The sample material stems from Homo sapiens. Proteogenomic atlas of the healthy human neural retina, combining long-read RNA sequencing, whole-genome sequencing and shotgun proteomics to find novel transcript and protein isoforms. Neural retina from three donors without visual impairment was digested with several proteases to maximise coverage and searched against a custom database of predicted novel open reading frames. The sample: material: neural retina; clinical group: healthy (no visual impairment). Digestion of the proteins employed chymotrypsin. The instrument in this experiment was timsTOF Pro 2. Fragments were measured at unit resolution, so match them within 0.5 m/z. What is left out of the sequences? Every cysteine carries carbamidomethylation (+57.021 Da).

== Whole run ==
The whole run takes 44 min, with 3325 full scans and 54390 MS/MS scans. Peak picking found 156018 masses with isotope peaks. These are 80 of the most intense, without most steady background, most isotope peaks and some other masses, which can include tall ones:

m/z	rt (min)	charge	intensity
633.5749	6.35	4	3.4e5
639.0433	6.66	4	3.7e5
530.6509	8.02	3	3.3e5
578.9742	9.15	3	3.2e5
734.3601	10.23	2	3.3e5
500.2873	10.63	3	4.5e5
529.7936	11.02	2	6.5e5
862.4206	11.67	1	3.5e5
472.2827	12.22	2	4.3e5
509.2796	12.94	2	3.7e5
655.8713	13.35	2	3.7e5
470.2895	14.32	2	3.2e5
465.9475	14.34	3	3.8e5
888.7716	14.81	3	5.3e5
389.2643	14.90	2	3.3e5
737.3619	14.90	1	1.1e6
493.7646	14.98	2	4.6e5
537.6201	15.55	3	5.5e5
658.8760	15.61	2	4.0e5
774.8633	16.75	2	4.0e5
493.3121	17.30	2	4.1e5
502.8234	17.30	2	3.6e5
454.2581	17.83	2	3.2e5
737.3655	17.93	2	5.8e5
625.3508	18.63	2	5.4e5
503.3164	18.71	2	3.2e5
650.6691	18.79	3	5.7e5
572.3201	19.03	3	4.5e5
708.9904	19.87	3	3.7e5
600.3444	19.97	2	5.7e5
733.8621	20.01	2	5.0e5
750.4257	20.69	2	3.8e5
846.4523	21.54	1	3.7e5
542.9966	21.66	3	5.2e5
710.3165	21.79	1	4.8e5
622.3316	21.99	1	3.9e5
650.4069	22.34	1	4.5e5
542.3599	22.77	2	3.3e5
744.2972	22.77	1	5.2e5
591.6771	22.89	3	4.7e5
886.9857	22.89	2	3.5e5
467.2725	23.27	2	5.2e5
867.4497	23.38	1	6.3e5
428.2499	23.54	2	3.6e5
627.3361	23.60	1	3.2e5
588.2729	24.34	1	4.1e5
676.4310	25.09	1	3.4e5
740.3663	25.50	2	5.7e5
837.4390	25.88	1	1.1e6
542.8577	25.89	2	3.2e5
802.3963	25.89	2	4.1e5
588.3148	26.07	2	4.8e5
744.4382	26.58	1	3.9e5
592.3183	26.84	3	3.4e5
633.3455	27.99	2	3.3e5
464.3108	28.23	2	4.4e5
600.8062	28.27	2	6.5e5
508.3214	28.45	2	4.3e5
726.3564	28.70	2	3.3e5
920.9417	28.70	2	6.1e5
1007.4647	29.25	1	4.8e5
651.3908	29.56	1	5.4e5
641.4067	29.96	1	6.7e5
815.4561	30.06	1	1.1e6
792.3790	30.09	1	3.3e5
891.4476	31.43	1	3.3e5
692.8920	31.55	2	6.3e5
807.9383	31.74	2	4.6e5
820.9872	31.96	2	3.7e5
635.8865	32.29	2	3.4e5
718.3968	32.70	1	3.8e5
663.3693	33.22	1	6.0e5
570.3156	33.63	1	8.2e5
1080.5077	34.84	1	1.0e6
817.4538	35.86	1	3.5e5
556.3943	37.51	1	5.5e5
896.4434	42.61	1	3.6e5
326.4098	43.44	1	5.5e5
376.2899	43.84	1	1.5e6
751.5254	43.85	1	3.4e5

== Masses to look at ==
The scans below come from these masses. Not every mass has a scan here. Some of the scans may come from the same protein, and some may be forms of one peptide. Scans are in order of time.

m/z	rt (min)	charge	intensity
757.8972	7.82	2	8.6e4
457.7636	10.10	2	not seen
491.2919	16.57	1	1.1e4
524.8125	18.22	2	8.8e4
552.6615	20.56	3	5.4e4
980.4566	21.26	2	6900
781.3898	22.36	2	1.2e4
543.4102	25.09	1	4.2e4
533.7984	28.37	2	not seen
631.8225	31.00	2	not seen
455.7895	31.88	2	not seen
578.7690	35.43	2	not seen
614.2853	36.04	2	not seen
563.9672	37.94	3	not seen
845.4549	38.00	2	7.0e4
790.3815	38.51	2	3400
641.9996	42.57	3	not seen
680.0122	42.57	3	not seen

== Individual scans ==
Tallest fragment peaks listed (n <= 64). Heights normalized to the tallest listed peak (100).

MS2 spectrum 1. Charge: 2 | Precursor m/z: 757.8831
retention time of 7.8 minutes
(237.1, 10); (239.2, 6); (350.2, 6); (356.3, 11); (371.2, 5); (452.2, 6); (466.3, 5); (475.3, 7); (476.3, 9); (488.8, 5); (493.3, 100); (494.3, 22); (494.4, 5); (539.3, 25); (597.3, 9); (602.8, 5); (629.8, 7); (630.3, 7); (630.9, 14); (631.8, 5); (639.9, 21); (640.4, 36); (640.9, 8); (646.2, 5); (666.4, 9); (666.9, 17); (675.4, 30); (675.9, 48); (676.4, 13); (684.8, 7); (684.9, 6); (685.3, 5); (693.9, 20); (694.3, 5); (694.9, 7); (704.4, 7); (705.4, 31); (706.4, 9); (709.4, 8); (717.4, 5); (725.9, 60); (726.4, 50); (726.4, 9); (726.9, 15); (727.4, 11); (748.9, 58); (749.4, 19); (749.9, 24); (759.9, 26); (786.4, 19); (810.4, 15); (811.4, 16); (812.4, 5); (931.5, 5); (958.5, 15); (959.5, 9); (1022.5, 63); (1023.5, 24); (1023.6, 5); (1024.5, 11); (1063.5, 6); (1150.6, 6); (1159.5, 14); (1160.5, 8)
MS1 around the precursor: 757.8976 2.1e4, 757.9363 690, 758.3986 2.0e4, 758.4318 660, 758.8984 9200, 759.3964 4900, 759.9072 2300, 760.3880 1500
Interpretation: KQVHPDTGISSKAM[Oxidation] (0.99)
From: Histone H2B type 1-D (H2BC5, P58876) (or a close relative)
Fragment ions: y2 at 237.1, y4 at 452.2, y5 at 539.3, y7 at 709.4, y8 at 810.4, y10 at 1022.5, y11 at 1159.5, y12²⁺ at 629.8, y13²⁺ at 693.9, b3 at 356.3, b4 at 493.3, b6 at 705.4, b9²⁺ at 488.8, b10 at 1063.5, b11 at 1150.6, b12²⁺ at 639.9, b13²⁺ at 675.4, y13-H2O²⁺ at 684.8, b2-H2O at 239.2, b4-H2O at 475.3, b4-NH3 at 476.3, b9-H2O at 958.5, precursor-H2O²⁺ at 748.9, b4 iso1 at 494.3, b6 iso1 at 706.4, y10 iso1 at 1023.5, y11 iso1 at 1160.5

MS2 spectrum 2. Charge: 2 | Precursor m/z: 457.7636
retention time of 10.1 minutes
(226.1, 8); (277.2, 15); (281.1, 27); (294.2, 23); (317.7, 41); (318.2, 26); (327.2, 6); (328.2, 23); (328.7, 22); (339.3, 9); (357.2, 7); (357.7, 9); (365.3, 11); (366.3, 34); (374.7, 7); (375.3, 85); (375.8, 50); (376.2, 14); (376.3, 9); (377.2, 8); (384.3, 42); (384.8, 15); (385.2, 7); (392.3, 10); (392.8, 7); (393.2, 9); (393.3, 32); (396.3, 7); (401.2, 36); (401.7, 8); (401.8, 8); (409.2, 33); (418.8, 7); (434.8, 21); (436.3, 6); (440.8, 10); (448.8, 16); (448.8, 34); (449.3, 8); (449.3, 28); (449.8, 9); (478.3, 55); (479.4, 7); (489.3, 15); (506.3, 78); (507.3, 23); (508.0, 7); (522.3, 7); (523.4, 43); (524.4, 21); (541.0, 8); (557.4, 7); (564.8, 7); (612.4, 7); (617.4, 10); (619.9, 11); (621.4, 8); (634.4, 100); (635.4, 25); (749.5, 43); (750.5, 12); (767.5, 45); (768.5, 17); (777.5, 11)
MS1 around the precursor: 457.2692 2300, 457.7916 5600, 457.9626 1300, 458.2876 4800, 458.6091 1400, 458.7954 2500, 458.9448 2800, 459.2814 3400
Interpretation: HRVIKDF (0.99)
From: Peptidyl-prolyl cis-trans isomerase B (PPIB, P23284) (or a close relative)
Fragment ions: y2 at 281.1, y3 at 409.2, y4 at 522.3, y5 at 621.4, y6 at 777.5, b2 at 294.2, b3 at 393.3, b4 at 506.3, b5 at 634.4, b5²⁺ at 317.7, b6 at 749.5, b2-NH3 at 277.2, b4-NH3 at 489.3, b5-NH3 at 617.4, a3 at 365.3, b3-H2O or b6²⁺ at 375.3, precursor-H2O²⁺ at 448.8, b4 iso1 at 507.3, b5 iso1 at 635.4, b6 iso1 at 750.5

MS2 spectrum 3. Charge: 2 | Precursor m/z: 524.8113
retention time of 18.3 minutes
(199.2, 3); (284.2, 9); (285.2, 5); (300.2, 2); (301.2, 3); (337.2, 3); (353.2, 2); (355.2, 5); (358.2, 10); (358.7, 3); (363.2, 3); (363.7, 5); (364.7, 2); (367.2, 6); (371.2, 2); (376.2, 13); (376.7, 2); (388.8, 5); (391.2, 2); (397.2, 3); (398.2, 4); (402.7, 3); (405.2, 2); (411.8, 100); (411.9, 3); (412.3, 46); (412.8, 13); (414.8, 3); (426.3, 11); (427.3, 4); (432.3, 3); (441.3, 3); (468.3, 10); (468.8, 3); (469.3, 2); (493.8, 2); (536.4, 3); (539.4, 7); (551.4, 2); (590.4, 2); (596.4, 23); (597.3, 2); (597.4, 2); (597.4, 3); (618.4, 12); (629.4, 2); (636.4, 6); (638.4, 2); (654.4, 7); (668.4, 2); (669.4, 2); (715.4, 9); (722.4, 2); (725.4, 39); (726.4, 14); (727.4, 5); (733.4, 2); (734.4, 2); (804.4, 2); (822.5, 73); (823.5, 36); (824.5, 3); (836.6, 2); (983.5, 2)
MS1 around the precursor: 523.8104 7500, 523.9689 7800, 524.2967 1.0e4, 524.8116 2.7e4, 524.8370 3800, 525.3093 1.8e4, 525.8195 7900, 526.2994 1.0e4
Interpretation: LLPGELAKHA (0.99)
From: Histone H2B type 1-D (H2BC5, P58876) (or a close relative)
Fragment ions: y3 at 355.2, y4 at 426.3, y5 at 539.4, y7 at 725.4, y8 at 822.5, y9²⁺ at 468.3, y3-H2O at 337.2, a2 at 199.2, a4 at 353.2, y8²⁺ or b8²⁺ at 411.8, y4 iso1 at 427.3, y7 iso1 at 726.4, y8 iso1 at 823.5

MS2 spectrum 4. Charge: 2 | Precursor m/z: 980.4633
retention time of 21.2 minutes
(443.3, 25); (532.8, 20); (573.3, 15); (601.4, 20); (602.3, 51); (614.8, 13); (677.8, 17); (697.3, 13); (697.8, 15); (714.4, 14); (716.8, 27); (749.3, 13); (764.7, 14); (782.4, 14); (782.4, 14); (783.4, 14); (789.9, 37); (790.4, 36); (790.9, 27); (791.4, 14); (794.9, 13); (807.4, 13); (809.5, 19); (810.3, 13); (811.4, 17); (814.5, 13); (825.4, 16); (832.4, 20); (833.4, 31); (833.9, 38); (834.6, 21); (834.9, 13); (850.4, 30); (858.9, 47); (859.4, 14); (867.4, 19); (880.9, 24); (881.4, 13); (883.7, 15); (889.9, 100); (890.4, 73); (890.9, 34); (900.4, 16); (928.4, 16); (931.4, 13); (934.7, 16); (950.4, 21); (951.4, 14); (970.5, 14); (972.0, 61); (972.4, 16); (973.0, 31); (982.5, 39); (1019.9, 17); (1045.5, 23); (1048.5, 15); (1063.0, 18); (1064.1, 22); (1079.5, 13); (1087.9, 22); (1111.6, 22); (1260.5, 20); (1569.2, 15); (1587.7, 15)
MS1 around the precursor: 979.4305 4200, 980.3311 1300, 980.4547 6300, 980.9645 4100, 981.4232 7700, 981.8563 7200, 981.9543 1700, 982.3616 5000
Interpretation: MIQGGDFTRGDGTGGKSIY (0.99)
From: Peptidyl-prolyl cis-trans isomerase B (PPIB, P23284)
Fragment ions: y8 at 782.4, y16 at 1587.7, y17²⁺ at 858.9, b6 at 602.3, b7 at 749.3, b8 at 850.4, b16²⁺ at 789.9, b18²⁺ at 889.9, b8-H2O at 832.4, b10-H2O at 1045.5, b8-NH3 or b17²⁺ at 833.4

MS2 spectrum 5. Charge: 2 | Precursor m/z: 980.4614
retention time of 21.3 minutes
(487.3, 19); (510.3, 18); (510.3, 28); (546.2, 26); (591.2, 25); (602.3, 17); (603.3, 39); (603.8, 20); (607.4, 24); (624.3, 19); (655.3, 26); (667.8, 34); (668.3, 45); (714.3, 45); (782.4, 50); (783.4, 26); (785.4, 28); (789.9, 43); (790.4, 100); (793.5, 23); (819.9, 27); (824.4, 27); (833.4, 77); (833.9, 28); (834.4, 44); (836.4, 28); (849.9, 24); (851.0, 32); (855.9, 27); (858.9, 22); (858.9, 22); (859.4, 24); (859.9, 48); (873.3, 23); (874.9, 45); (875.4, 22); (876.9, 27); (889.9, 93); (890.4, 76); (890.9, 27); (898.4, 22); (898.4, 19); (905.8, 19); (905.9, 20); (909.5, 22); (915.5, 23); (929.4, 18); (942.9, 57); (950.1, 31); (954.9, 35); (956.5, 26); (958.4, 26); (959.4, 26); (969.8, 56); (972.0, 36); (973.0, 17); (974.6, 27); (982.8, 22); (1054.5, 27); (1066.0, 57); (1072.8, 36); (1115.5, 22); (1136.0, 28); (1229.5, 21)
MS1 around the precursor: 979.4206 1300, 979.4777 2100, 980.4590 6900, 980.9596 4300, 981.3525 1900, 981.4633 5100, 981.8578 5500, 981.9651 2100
The same precursor as scan 4 and at about the same time. Shared peaks include that scan's b6, b16²⁺, b18²⁺ and y8.
Interpretation: MIQGGDFTRGDGTGGKSIY (0.99)
From: Peptidyl-prolyl cis-trans isomerase B (PPIB, P23284)
Fragment ions: y4 at 510.3, y6 at 624.3, y8 at 782.4, b5 at 487.3, b6 at 602.3, b16²⁺ at 789.9, b18²⁺ at 889.9, y6-NH3 at 607.4, b8-NH3 or b17²⁺ at 833.4, y8 iso1 at 783.4

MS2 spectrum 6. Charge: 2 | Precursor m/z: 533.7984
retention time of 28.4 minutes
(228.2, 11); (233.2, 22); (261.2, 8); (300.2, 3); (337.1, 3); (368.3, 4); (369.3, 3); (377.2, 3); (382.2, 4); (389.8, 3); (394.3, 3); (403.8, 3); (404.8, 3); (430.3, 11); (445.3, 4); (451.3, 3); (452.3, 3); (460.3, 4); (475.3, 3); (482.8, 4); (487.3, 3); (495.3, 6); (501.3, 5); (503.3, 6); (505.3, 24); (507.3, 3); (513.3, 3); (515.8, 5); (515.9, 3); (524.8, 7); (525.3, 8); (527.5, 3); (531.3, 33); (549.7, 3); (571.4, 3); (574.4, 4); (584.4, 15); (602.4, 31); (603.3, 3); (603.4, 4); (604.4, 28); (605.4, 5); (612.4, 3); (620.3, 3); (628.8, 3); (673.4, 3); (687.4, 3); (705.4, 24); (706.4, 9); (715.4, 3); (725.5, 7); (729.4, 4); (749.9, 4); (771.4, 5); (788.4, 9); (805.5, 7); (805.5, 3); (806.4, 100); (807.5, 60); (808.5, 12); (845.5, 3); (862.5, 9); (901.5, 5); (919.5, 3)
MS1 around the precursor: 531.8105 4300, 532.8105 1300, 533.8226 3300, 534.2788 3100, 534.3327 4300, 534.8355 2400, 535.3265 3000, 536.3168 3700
Interpretation: FITTVKTAW (0.99)
From: Peptidyl-prolyl cis-trans isomerase B (PPIB, P23284)
Fragment ions: y3 at 377.2, y4 at 505.3, y5 at 604.4, y6 at 705.4, y7 at 806.4, y8 at 919.5, b2 at 261.2, b8 at 862.5, y4-H2O at 487.3, y6-H2O at 687.4, y7-H2O at 788.4, y8-H2O at 901.5, b4-H2O at 445.3, b6-NH3 at 673.4, b8-NH3 at 845.5, a2 at 233.2, y5 iso1 at 605.4, y6 iso1 at 706.4, y7 iso1 at 807.5

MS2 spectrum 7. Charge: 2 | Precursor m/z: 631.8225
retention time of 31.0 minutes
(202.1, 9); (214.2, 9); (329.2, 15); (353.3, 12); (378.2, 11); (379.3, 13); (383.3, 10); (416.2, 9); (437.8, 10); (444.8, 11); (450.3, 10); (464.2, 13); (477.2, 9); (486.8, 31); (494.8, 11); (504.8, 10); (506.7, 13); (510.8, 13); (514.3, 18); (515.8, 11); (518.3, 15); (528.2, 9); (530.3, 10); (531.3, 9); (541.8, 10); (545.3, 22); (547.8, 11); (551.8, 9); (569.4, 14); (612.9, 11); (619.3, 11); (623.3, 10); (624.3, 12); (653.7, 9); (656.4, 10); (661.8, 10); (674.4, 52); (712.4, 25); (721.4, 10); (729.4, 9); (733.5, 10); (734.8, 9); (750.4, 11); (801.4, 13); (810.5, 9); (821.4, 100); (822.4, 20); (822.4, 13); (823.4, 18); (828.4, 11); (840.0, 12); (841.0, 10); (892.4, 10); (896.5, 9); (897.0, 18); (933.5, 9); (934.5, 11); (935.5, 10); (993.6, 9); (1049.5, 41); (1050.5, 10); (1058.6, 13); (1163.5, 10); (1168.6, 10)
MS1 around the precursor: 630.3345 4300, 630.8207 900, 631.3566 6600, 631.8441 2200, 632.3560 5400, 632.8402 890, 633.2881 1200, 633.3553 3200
Interpretation: VNDIFERIAGE (0.99)
From: Histone H2B type 1-D (H2BC5, P58876) (or a close relative)
Fragment ions: y5 at 545.3, y6 at 674.4, y7 at 821.4, y8 at 934.5, y9 at 1049.5, y10 at 1163.5, b2 at 214.2, b3 at 329.2, b9 at 1058.6, y6-H2O at 656.4, y7 iso1 at 822.4, y9 iso1 at 1050.5

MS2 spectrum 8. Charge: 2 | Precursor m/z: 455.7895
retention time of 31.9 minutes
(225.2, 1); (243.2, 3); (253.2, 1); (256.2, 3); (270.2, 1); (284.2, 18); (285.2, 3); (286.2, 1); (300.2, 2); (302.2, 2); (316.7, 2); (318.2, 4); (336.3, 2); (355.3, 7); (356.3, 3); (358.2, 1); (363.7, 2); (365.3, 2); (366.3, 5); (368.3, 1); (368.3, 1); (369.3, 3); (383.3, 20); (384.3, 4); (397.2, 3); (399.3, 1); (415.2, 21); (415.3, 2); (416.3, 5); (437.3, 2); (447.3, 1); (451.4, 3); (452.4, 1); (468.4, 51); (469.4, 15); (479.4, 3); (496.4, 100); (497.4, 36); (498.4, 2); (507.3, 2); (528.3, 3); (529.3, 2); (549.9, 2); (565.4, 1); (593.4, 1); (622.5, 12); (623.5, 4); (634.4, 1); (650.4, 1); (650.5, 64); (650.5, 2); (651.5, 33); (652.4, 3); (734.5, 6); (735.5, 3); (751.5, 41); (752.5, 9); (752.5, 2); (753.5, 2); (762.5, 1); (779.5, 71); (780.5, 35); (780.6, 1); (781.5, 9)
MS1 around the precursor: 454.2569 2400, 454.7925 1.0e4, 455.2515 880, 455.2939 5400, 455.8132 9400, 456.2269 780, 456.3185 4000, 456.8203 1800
Interpretation: RLLLPGEL (0.99)
From: Histone H2B type 1-D (H2BC5, P58876) (or a close relative)
Fragment ions: y3 at 318.2, y4 at 415.2, y5 at 528.3, b3 at 383.3, b4 at 496.4, b6 at 650.5, b7 at 779.5, y2-H2O at 243.2, y3-H2O at 300.2, y4-H2O at 397.2, b3-NH3 at 366.3, b4-NH3 at 479.4, a3 at 355.3, a6 at 622.5, b3 iso1 at 384.3, b4 iso1 at 497.4, b7 iso1 at 780.5

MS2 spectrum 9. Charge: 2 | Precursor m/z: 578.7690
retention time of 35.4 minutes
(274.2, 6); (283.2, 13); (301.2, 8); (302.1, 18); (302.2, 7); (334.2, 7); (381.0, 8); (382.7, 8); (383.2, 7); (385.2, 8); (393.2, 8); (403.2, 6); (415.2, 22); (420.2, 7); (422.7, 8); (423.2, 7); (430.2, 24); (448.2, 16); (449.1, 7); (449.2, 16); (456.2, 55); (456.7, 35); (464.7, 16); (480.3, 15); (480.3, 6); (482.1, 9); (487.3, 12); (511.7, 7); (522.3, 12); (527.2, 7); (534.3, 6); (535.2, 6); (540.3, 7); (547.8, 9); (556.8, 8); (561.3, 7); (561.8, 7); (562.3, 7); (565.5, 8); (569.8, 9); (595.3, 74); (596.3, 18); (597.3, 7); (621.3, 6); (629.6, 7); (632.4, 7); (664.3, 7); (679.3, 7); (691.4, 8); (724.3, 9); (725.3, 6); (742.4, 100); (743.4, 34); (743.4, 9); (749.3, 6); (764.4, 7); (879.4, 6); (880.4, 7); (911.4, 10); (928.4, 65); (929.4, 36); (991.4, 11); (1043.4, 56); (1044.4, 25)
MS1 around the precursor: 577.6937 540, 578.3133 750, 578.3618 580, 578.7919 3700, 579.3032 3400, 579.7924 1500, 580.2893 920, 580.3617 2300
Interpretation: IDWFDGKEF (0.99)
From: RNA-binding protein FUS (FUS, P35637) (or a close relative)
Fragment ions: y3 at 423.2, y4 at 480.3, y5 at 595.3, y6 at 742.4, y7 at 928.4, y7²⁺ at 464.7, y8 at 1043.4, y8²⁺ at 522.3, b3 at 415.2, b4 at 562.3, b8 at 991.4, y6-H2O at 724.3, y7-NH3 at 911.4, a4 at 534.3, precursor-H2O²⁺ at 569.8, y5 iso1 at 596.3, y6 iso1 at 743.4, y7 iso1 at 929.4, y8 iso1 at 1044.4

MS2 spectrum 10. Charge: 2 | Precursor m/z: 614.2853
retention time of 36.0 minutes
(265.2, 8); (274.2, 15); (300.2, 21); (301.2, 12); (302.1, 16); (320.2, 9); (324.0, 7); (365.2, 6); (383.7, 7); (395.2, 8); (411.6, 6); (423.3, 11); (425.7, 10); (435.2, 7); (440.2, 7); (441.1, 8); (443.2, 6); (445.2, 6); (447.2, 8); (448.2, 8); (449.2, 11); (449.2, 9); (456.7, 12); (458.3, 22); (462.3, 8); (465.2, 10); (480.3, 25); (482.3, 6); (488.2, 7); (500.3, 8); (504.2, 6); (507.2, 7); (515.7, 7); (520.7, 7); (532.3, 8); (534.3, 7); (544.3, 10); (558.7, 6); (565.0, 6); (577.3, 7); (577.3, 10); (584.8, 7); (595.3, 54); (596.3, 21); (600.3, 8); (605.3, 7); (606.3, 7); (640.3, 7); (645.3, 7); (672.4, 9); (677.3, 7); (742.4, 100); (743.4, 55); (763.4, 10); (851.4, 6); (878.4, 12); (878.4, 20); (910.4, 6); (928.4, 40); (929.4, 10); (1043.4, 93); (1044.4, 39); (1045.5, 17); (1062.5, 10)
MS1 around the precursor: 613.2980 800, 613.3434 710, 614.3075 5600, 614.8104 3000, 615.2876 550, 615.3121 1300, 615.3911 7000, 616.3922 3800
Against scan 9, this peptide measures about 71.03 Da heavier. Recurring here: that scan's y3, y4, y5, y6, y7 and y8. Moved by the same mass: scan 9's b8 to 1062.5 (b9 here).
Interpretation: AIDWFDGKEF (0.99)
From: RNA-binding protein FUS (FUS, P35637) (or a close relative)
Fragment ions: y3 at 423.3, y4 at 480.3, y5 at 595.3, y6 at 742.4, y7 at 928.4, y8 at 1043.4, b3 at 300.2, b9 at 1062.5, y4-H2O at 462.3, y5-H2O at 577.3, y7-H2O at 910.4, a4 at 458.3, y5 iso1 at 596.3, y6 iso1 at 743.4, y7 iso1 at 929.4, y8 iso1 at 1044.4

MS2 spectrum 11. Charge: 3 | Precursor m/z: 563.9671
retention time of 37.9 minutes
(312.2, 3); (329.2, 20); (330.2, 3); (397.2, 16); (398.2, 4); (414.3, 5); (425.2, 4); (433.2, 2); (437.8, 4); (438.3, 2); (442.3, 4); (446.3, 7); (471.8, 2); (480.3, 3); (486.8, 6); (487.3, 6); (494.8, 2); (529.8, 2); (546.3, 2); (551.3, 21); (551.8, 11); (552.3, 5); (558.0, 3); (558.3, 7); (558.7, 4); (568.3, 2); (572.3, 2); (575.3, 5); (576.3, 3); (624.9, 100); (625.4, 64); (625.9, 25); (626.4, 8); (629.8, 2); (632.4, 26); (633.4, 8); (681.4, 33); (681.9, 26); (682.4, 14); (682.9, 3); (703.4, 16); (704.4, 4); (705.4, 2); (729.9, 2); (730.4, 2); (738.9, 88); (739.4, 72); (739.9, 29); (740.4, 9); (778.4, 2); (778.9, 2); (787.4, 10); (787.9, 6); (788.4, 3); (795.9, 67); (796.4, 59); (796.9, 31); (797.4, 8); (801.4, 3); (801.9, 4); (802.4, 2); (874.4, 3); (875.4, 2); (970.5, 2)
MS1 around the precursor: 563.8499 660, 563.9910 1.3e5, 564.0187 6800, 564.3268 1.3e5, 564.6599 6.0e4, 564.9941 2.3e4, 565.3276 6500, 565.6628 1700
Interpretation: VNDIFERIAGEASRL (0.99)
From: Histone H2B type 1-D (H2BC5, P58876) (or a close relative)
Fragment ions: y4 at 446.3, y5 at 575.3, y6 at 632.4, y7 at 703.4, y9²⁺ at 486.8, y10²⁺ at 551.3, y11²⁺ at 624.9, y12²⁺ at 681.4, y13²⁺ at 738.9, y14²⁺ at 795.9, b3 at 329.2, b4 at 442.3, b7 at 874.4, b7²⁺ at 437.8, b9²⁺ at 529.8, b3-NH3 at 312.2, b4-NH3 at 425.2, y6 iso1 at 633.4, y7 iso1 at 704.4

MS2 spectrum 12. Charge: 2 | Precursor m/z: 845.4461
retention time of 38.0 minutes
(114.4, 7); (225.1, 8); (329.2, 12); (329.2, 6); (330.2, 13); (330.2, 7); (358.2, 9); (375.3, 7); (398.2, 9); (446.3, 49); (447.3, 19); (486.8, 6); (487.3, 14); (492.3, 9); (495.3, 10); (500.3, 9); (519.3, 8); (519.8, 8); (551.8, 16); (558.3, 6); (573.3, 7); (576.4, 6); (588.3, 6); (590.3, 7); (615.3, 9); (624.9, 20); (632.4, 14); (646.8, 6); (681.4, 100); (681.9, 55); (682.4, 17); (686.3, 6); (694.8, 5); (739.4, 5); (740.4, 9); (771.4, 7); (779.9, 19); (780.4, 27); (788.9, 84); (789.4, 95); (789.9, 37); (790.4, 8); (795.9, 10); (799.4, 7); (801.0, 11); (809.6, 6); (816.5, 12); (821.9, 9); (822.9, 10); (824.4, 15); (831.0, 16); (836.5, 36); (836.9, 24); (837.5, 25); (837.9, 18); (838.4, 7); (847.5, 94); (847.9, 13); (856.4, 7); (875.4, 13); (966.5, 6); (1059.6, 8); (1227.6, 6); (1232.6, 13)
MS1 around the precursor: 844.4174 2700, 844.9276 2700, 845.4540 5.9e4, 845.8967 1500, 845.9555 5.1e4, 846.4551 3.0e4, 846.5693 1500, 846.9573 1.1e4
Same neutral mass as scan 11, at another charge and at about the same time. Recurring here: that scan's b3, y4, y6, y9²⁺, y11²⁺, y12²⁺ and y14²⁺.
Interpretation: VNDIFERIAGEASRL (0.99)
From: Histone H2B type 1-D (H2BC5, P58876) (or a close relative)
Fragment ions: y3 at 375.3, y4 at 446.3, y6 at 632.4, y8 at 816.5, y9²⁺ at 486.8, y11²⁺ at 624.9, y12²⁺ at 681.4, y14²⁺ at 795.9, b3 at 329.2, b14²⁺ at 779.9, y3-NH3 at 358.2, y6-NH3 at 615.3, y7-NH3 at 686.3, y8-NH3 at 799.4, b7-H2O at 856.4, b11-NH3 at 1227.6, precursor-H2O²⁺ at 836.5, y4 iso1 at 447.3

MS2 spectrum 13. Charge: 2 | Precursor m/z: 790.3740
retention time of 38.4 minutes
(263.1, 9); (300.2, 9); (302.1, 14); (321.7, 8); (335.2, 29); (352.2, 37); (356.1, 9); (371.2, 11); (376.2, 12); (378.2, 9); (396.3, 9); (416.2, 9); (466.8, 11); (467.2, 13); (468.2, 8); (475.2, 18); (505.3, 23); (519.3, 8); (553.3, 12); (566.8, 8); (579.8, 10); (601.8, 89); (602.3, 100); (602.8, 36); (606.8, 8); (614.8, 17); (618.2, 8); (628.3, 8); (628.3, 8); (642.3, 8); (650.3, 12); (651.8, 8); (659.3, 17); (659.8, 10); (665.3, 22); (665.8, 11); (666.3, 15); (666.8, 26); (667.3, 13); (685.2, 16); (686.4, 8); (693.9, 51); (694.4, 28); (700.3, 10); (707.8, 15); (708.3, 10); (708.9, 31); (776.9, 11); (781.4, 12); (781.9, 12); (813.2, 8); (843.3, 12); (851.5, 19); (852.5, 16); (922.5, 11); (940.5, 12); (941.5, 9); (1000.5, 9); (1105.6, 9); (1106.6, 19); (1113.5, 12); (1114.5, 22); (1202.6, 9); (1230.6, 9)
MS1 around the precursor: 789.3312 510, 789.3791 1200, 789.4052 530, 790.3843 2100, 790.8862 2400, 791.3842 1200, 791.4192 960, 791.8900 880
Interpretation: FDDPPSAKAAIDWF (0.99)
From: RNA-binding protein FUS (FUS, P35637) (or a close relative)
Fragment ions: y2 at 352.2, y3 at 467.2, y10 at 1105.6, y10²⁺ at 553.3, y11 at 1202.6, y11²⁺ at 601.8, b2 at 263.1, b3 at 378.2, b4 at 475.2, b6 at 659.3, b10 at 1000.5, b11 at 1113.5, b6-NH3 at 642.3, precursor-H2O²⁺ at 781.4

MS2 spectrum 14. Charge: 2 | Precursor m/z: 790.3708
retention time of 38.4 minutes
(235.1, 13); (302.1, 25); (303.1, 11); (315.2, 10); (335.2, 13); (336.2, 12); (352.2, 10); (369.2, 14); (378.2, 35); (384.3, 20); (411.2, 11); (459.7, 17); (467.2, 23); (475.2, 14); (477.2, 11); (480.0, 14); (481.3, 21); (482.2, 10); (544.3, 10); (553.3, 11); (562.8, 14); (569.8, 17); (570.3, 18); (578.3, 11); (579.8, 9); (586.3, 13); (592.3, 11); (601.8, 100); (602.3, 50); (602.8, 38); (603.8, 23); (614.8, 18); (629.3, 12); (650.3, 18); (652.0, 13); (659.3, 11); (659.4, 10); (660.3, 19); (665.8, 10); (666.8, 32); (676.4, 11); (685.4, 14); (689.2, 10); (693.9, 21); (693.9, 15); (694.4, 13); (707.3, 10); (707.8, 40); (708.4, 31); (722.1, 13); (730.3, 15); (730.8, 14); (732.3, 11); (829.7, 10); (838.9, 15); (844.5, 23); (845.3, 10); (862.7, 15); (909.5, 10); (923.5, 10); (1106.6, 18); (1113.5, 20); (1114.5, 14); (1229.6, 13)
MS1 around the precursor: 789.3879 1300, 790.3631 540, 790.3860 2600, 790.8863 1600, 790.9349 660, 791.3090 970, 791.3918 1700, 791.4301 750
The same precursor as scan 13 and at about the same time. Shared peaks include scan 13's b3, b4, b6, b11, y2, y3, y10²⁺ and y11²⁺.
Interpretation: FDDPPSAKAAIDWF (0.99)
From: RNA-binding protein FUS (FUS, P35637) (or a close relative)
Fragment ions: y2 at 352.2, y3 at 467.2, y10²⁺ at 553.3, y11²⁺ at 601.8, b3 at 378.2, b4 at 475.2, b6 at 659.3, b7 at 730.3, b11 at 1113.5, a2 at 235.1, a5 or y10-H2O²⁺ at 544.3, b13²⁺ or y13-H2O²⁺ at 707.8, b11 iso1 at 1114.5

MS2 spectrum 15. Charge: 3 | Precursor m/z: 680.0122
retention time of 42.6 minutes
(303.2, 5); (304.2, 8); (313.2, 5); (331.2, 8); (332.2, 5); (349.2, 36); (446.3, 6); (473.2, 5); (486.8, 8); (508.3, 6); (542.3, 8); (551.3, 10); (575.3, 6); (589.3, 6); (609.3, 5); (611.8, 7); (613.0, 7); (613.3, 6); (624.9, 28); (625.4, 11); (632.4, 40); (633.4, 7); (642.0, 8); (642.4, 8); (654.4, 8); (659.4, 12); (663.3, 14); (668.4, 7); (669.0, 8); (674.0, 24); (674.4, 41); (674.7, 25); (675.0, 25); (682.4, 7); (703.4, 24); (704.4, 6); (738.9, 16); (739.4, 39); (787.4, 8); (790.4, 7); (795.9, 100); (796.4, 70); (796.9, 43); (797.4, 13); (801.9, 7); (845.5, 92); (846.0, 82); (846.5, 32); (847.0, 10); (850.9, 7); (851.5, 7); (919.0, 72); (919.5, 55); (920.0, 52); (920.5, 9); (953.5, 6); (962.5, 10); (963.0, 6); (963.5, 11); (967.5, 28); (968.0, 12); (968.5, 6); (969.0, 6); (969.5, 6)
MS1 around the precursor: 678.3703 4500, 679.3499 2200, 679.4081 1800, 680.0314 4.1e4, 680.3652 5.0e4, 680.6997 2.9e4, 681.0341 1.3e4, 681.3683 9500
Compared with scan 11, this peptide measures about 348.14 Da heavier. Recurring here: scan 11's y5, y6, y7, y9²⁺, y10²⁺, y11²⁺, y13²⁺ and y14²⁺. Moved by the same mass, divided by the ion's charge: that scan's b4 to 790.4 (b7 here), b7²⁺ to 611.8 (b10²⁺ here).
Interpretation: NSFVNDIFERIAGEASRL (0.99)
From: Histone H2B type 1-D (H2BC5, P58876) (or a close relative)
Fragment ions: y4 at 446.3, y5 at 575.3, y6 at 632.4, y7 at 703.4, y9²⁺ at 486.8, y10²⁺ at 551.3, y11²⁺ at 624.9, y13²⁺ at 738.9, y14²⁺ at 795.9, y15²⁺ at 845.5, y16²⁺ at 919.0, y17²⁺ at 962.5, y17³⁺ at 642.0, b3 at 349.2, b7 at 790.4, b10²⁺ at 611.8, b11²⁺ at 668.4, y10-H2O²⁺ at 542.3, b3-H2O at 331.2, b6-H2O or b11-H2O²⁺ at 659.4, precursor-H2O³⁺ at 674.4, y6 iso1 at 633.4, y7 iso1 at 704.4

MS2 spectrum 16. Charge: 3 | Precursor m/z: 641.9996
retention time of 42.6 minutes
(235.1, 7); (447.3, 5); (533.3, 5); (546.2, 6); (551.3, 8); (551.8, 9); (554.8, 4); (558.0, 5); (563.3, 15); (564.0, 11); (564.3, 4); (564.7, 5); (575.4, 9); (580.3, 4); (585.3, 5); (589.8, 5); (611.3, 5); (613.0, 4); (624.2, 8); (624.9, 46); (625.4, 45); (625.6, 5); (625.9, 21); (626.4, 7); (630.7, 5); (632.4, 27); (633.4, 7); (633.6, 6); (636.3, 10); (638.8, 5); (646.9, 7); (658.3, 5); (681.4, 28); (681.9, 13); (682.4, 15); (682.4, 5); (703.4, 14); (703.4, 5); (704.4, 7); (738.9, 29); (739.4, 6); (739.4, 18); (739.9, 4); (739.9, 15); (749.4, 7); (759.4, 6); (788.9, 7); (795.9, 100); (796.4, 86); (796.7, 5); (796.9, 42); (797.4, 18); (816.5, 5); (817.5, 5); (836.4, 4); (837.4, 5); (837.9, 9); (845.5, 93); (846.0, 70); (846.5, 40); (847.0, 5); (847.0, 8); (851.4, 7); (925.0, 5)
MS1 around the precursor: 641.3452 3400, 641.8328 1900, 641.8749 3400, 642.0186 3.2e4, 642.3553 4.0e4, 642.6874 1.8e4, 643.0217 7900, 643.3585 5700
Compared with scan 15, this peptide measures about 114.04 Da lighter. Shared peaks include scan 15's y5, y6, y7, y10²⁺, y11²⁺, y13²⁺, y14²⁺ and y15²⁺. Shifted by that mass, divided by the ion's charge: scan 15's b3 to 235.1 (b2 here), b10²⁺ to 554.8 (b9²⁺ here), b11²⁺ to 611.3 (b10²⁺ here).
Interpretation: SFVNDIFERIAGEASRL (0.99)
From: Histone H2B type 1-D (H2BC5, P58876) (or a close relative)
Fragment ions: y5 at 575.4, y6 at 632.4, y7 at 703.4, y8 at 816.5, y10²⁺ at 551.3, y11²⁺ at 624.9, y12²⁺ at 681.4, y13²⁺ at 738.9, y14²⁺ at 795.9, y15²⁺ at 845.5, y15³⁺ at 564.0, b2 at 235.1, b5 at 563.3, b9²⁺ at 554.8, b10²⁺ at 611.3, b11²⁺ at 646.9, b6-H2O at 658.3, precursor-H2O³⁺ at 636.3, y6 iso1 at 633.4

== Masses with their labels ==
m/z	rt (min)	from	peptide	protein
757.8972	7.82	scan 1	KQVHPDTGISSKAM[Oxidation]	H2BC5 (or a close relative)
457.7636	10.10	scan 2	HRVIKDF	PPIB (or a close relative)
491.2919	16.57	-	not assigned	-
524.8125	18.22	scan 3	LLPGELAKHA	H2BC5 (or a close relative)
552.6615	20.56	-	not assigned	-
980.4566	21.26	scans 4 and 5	MIQGGDFTRGDGTGGKSIY	PPIB
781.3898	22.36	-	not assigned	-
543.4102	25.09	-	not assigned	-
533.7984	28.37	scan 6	FITTVKTAW	PPIB
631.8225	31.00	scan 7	VNDIFERIAGE	H2BC5 (or a close relative)
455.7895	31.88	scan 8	RLLLPGEL	H2BC5 (or a close relative)
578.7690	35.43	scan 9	IDWFDGKEF	FUS (or a close relative)
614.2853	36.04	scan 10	AIDWFDGKEF	FUS (or a close relative)
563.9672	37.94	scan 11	VNDIFERIAGEASRL	H2BC5 (or a close relative)
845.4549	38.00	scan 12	VNDIFERIAGEASRL	H2BC5 (or a close relative)
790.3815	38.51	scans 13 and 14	FDDPPSAKAAIDWF	FUS (or a close relative)
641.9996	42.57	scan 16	SFVNDIFERIAGEASRL	H2BC5 (or a close relative)
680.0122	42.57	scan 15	NSFVNDIFERIAGEASRL	H2BC5 (or a close relative)

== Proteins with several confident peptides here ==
- Scans 1, 3, 7, 8, 11, 12, 15 and 16: 7 peptides of Histone H2B type 1-D (H2BC5, P58876). These scans cover residues 47-60, 64-81 and 100-111 of its 126 residues. Each could also come from a close relative.
- Scans 2, 4, 5 and 6: 3 peptides of Peptidyl-prolyl cis-trans isomerase B (PPIB, P23284). These scans cover residues 94-119 and 153-161 of its 216 residues. 1 of the peptides could also come from a close relative.
- Scans 9, 10, 13 and 14: 3 peptides of RNA-binding protein FUS (FUS, P35637). These scans cover residues 341-359 of its 526 residues. Each could also come from a close relative.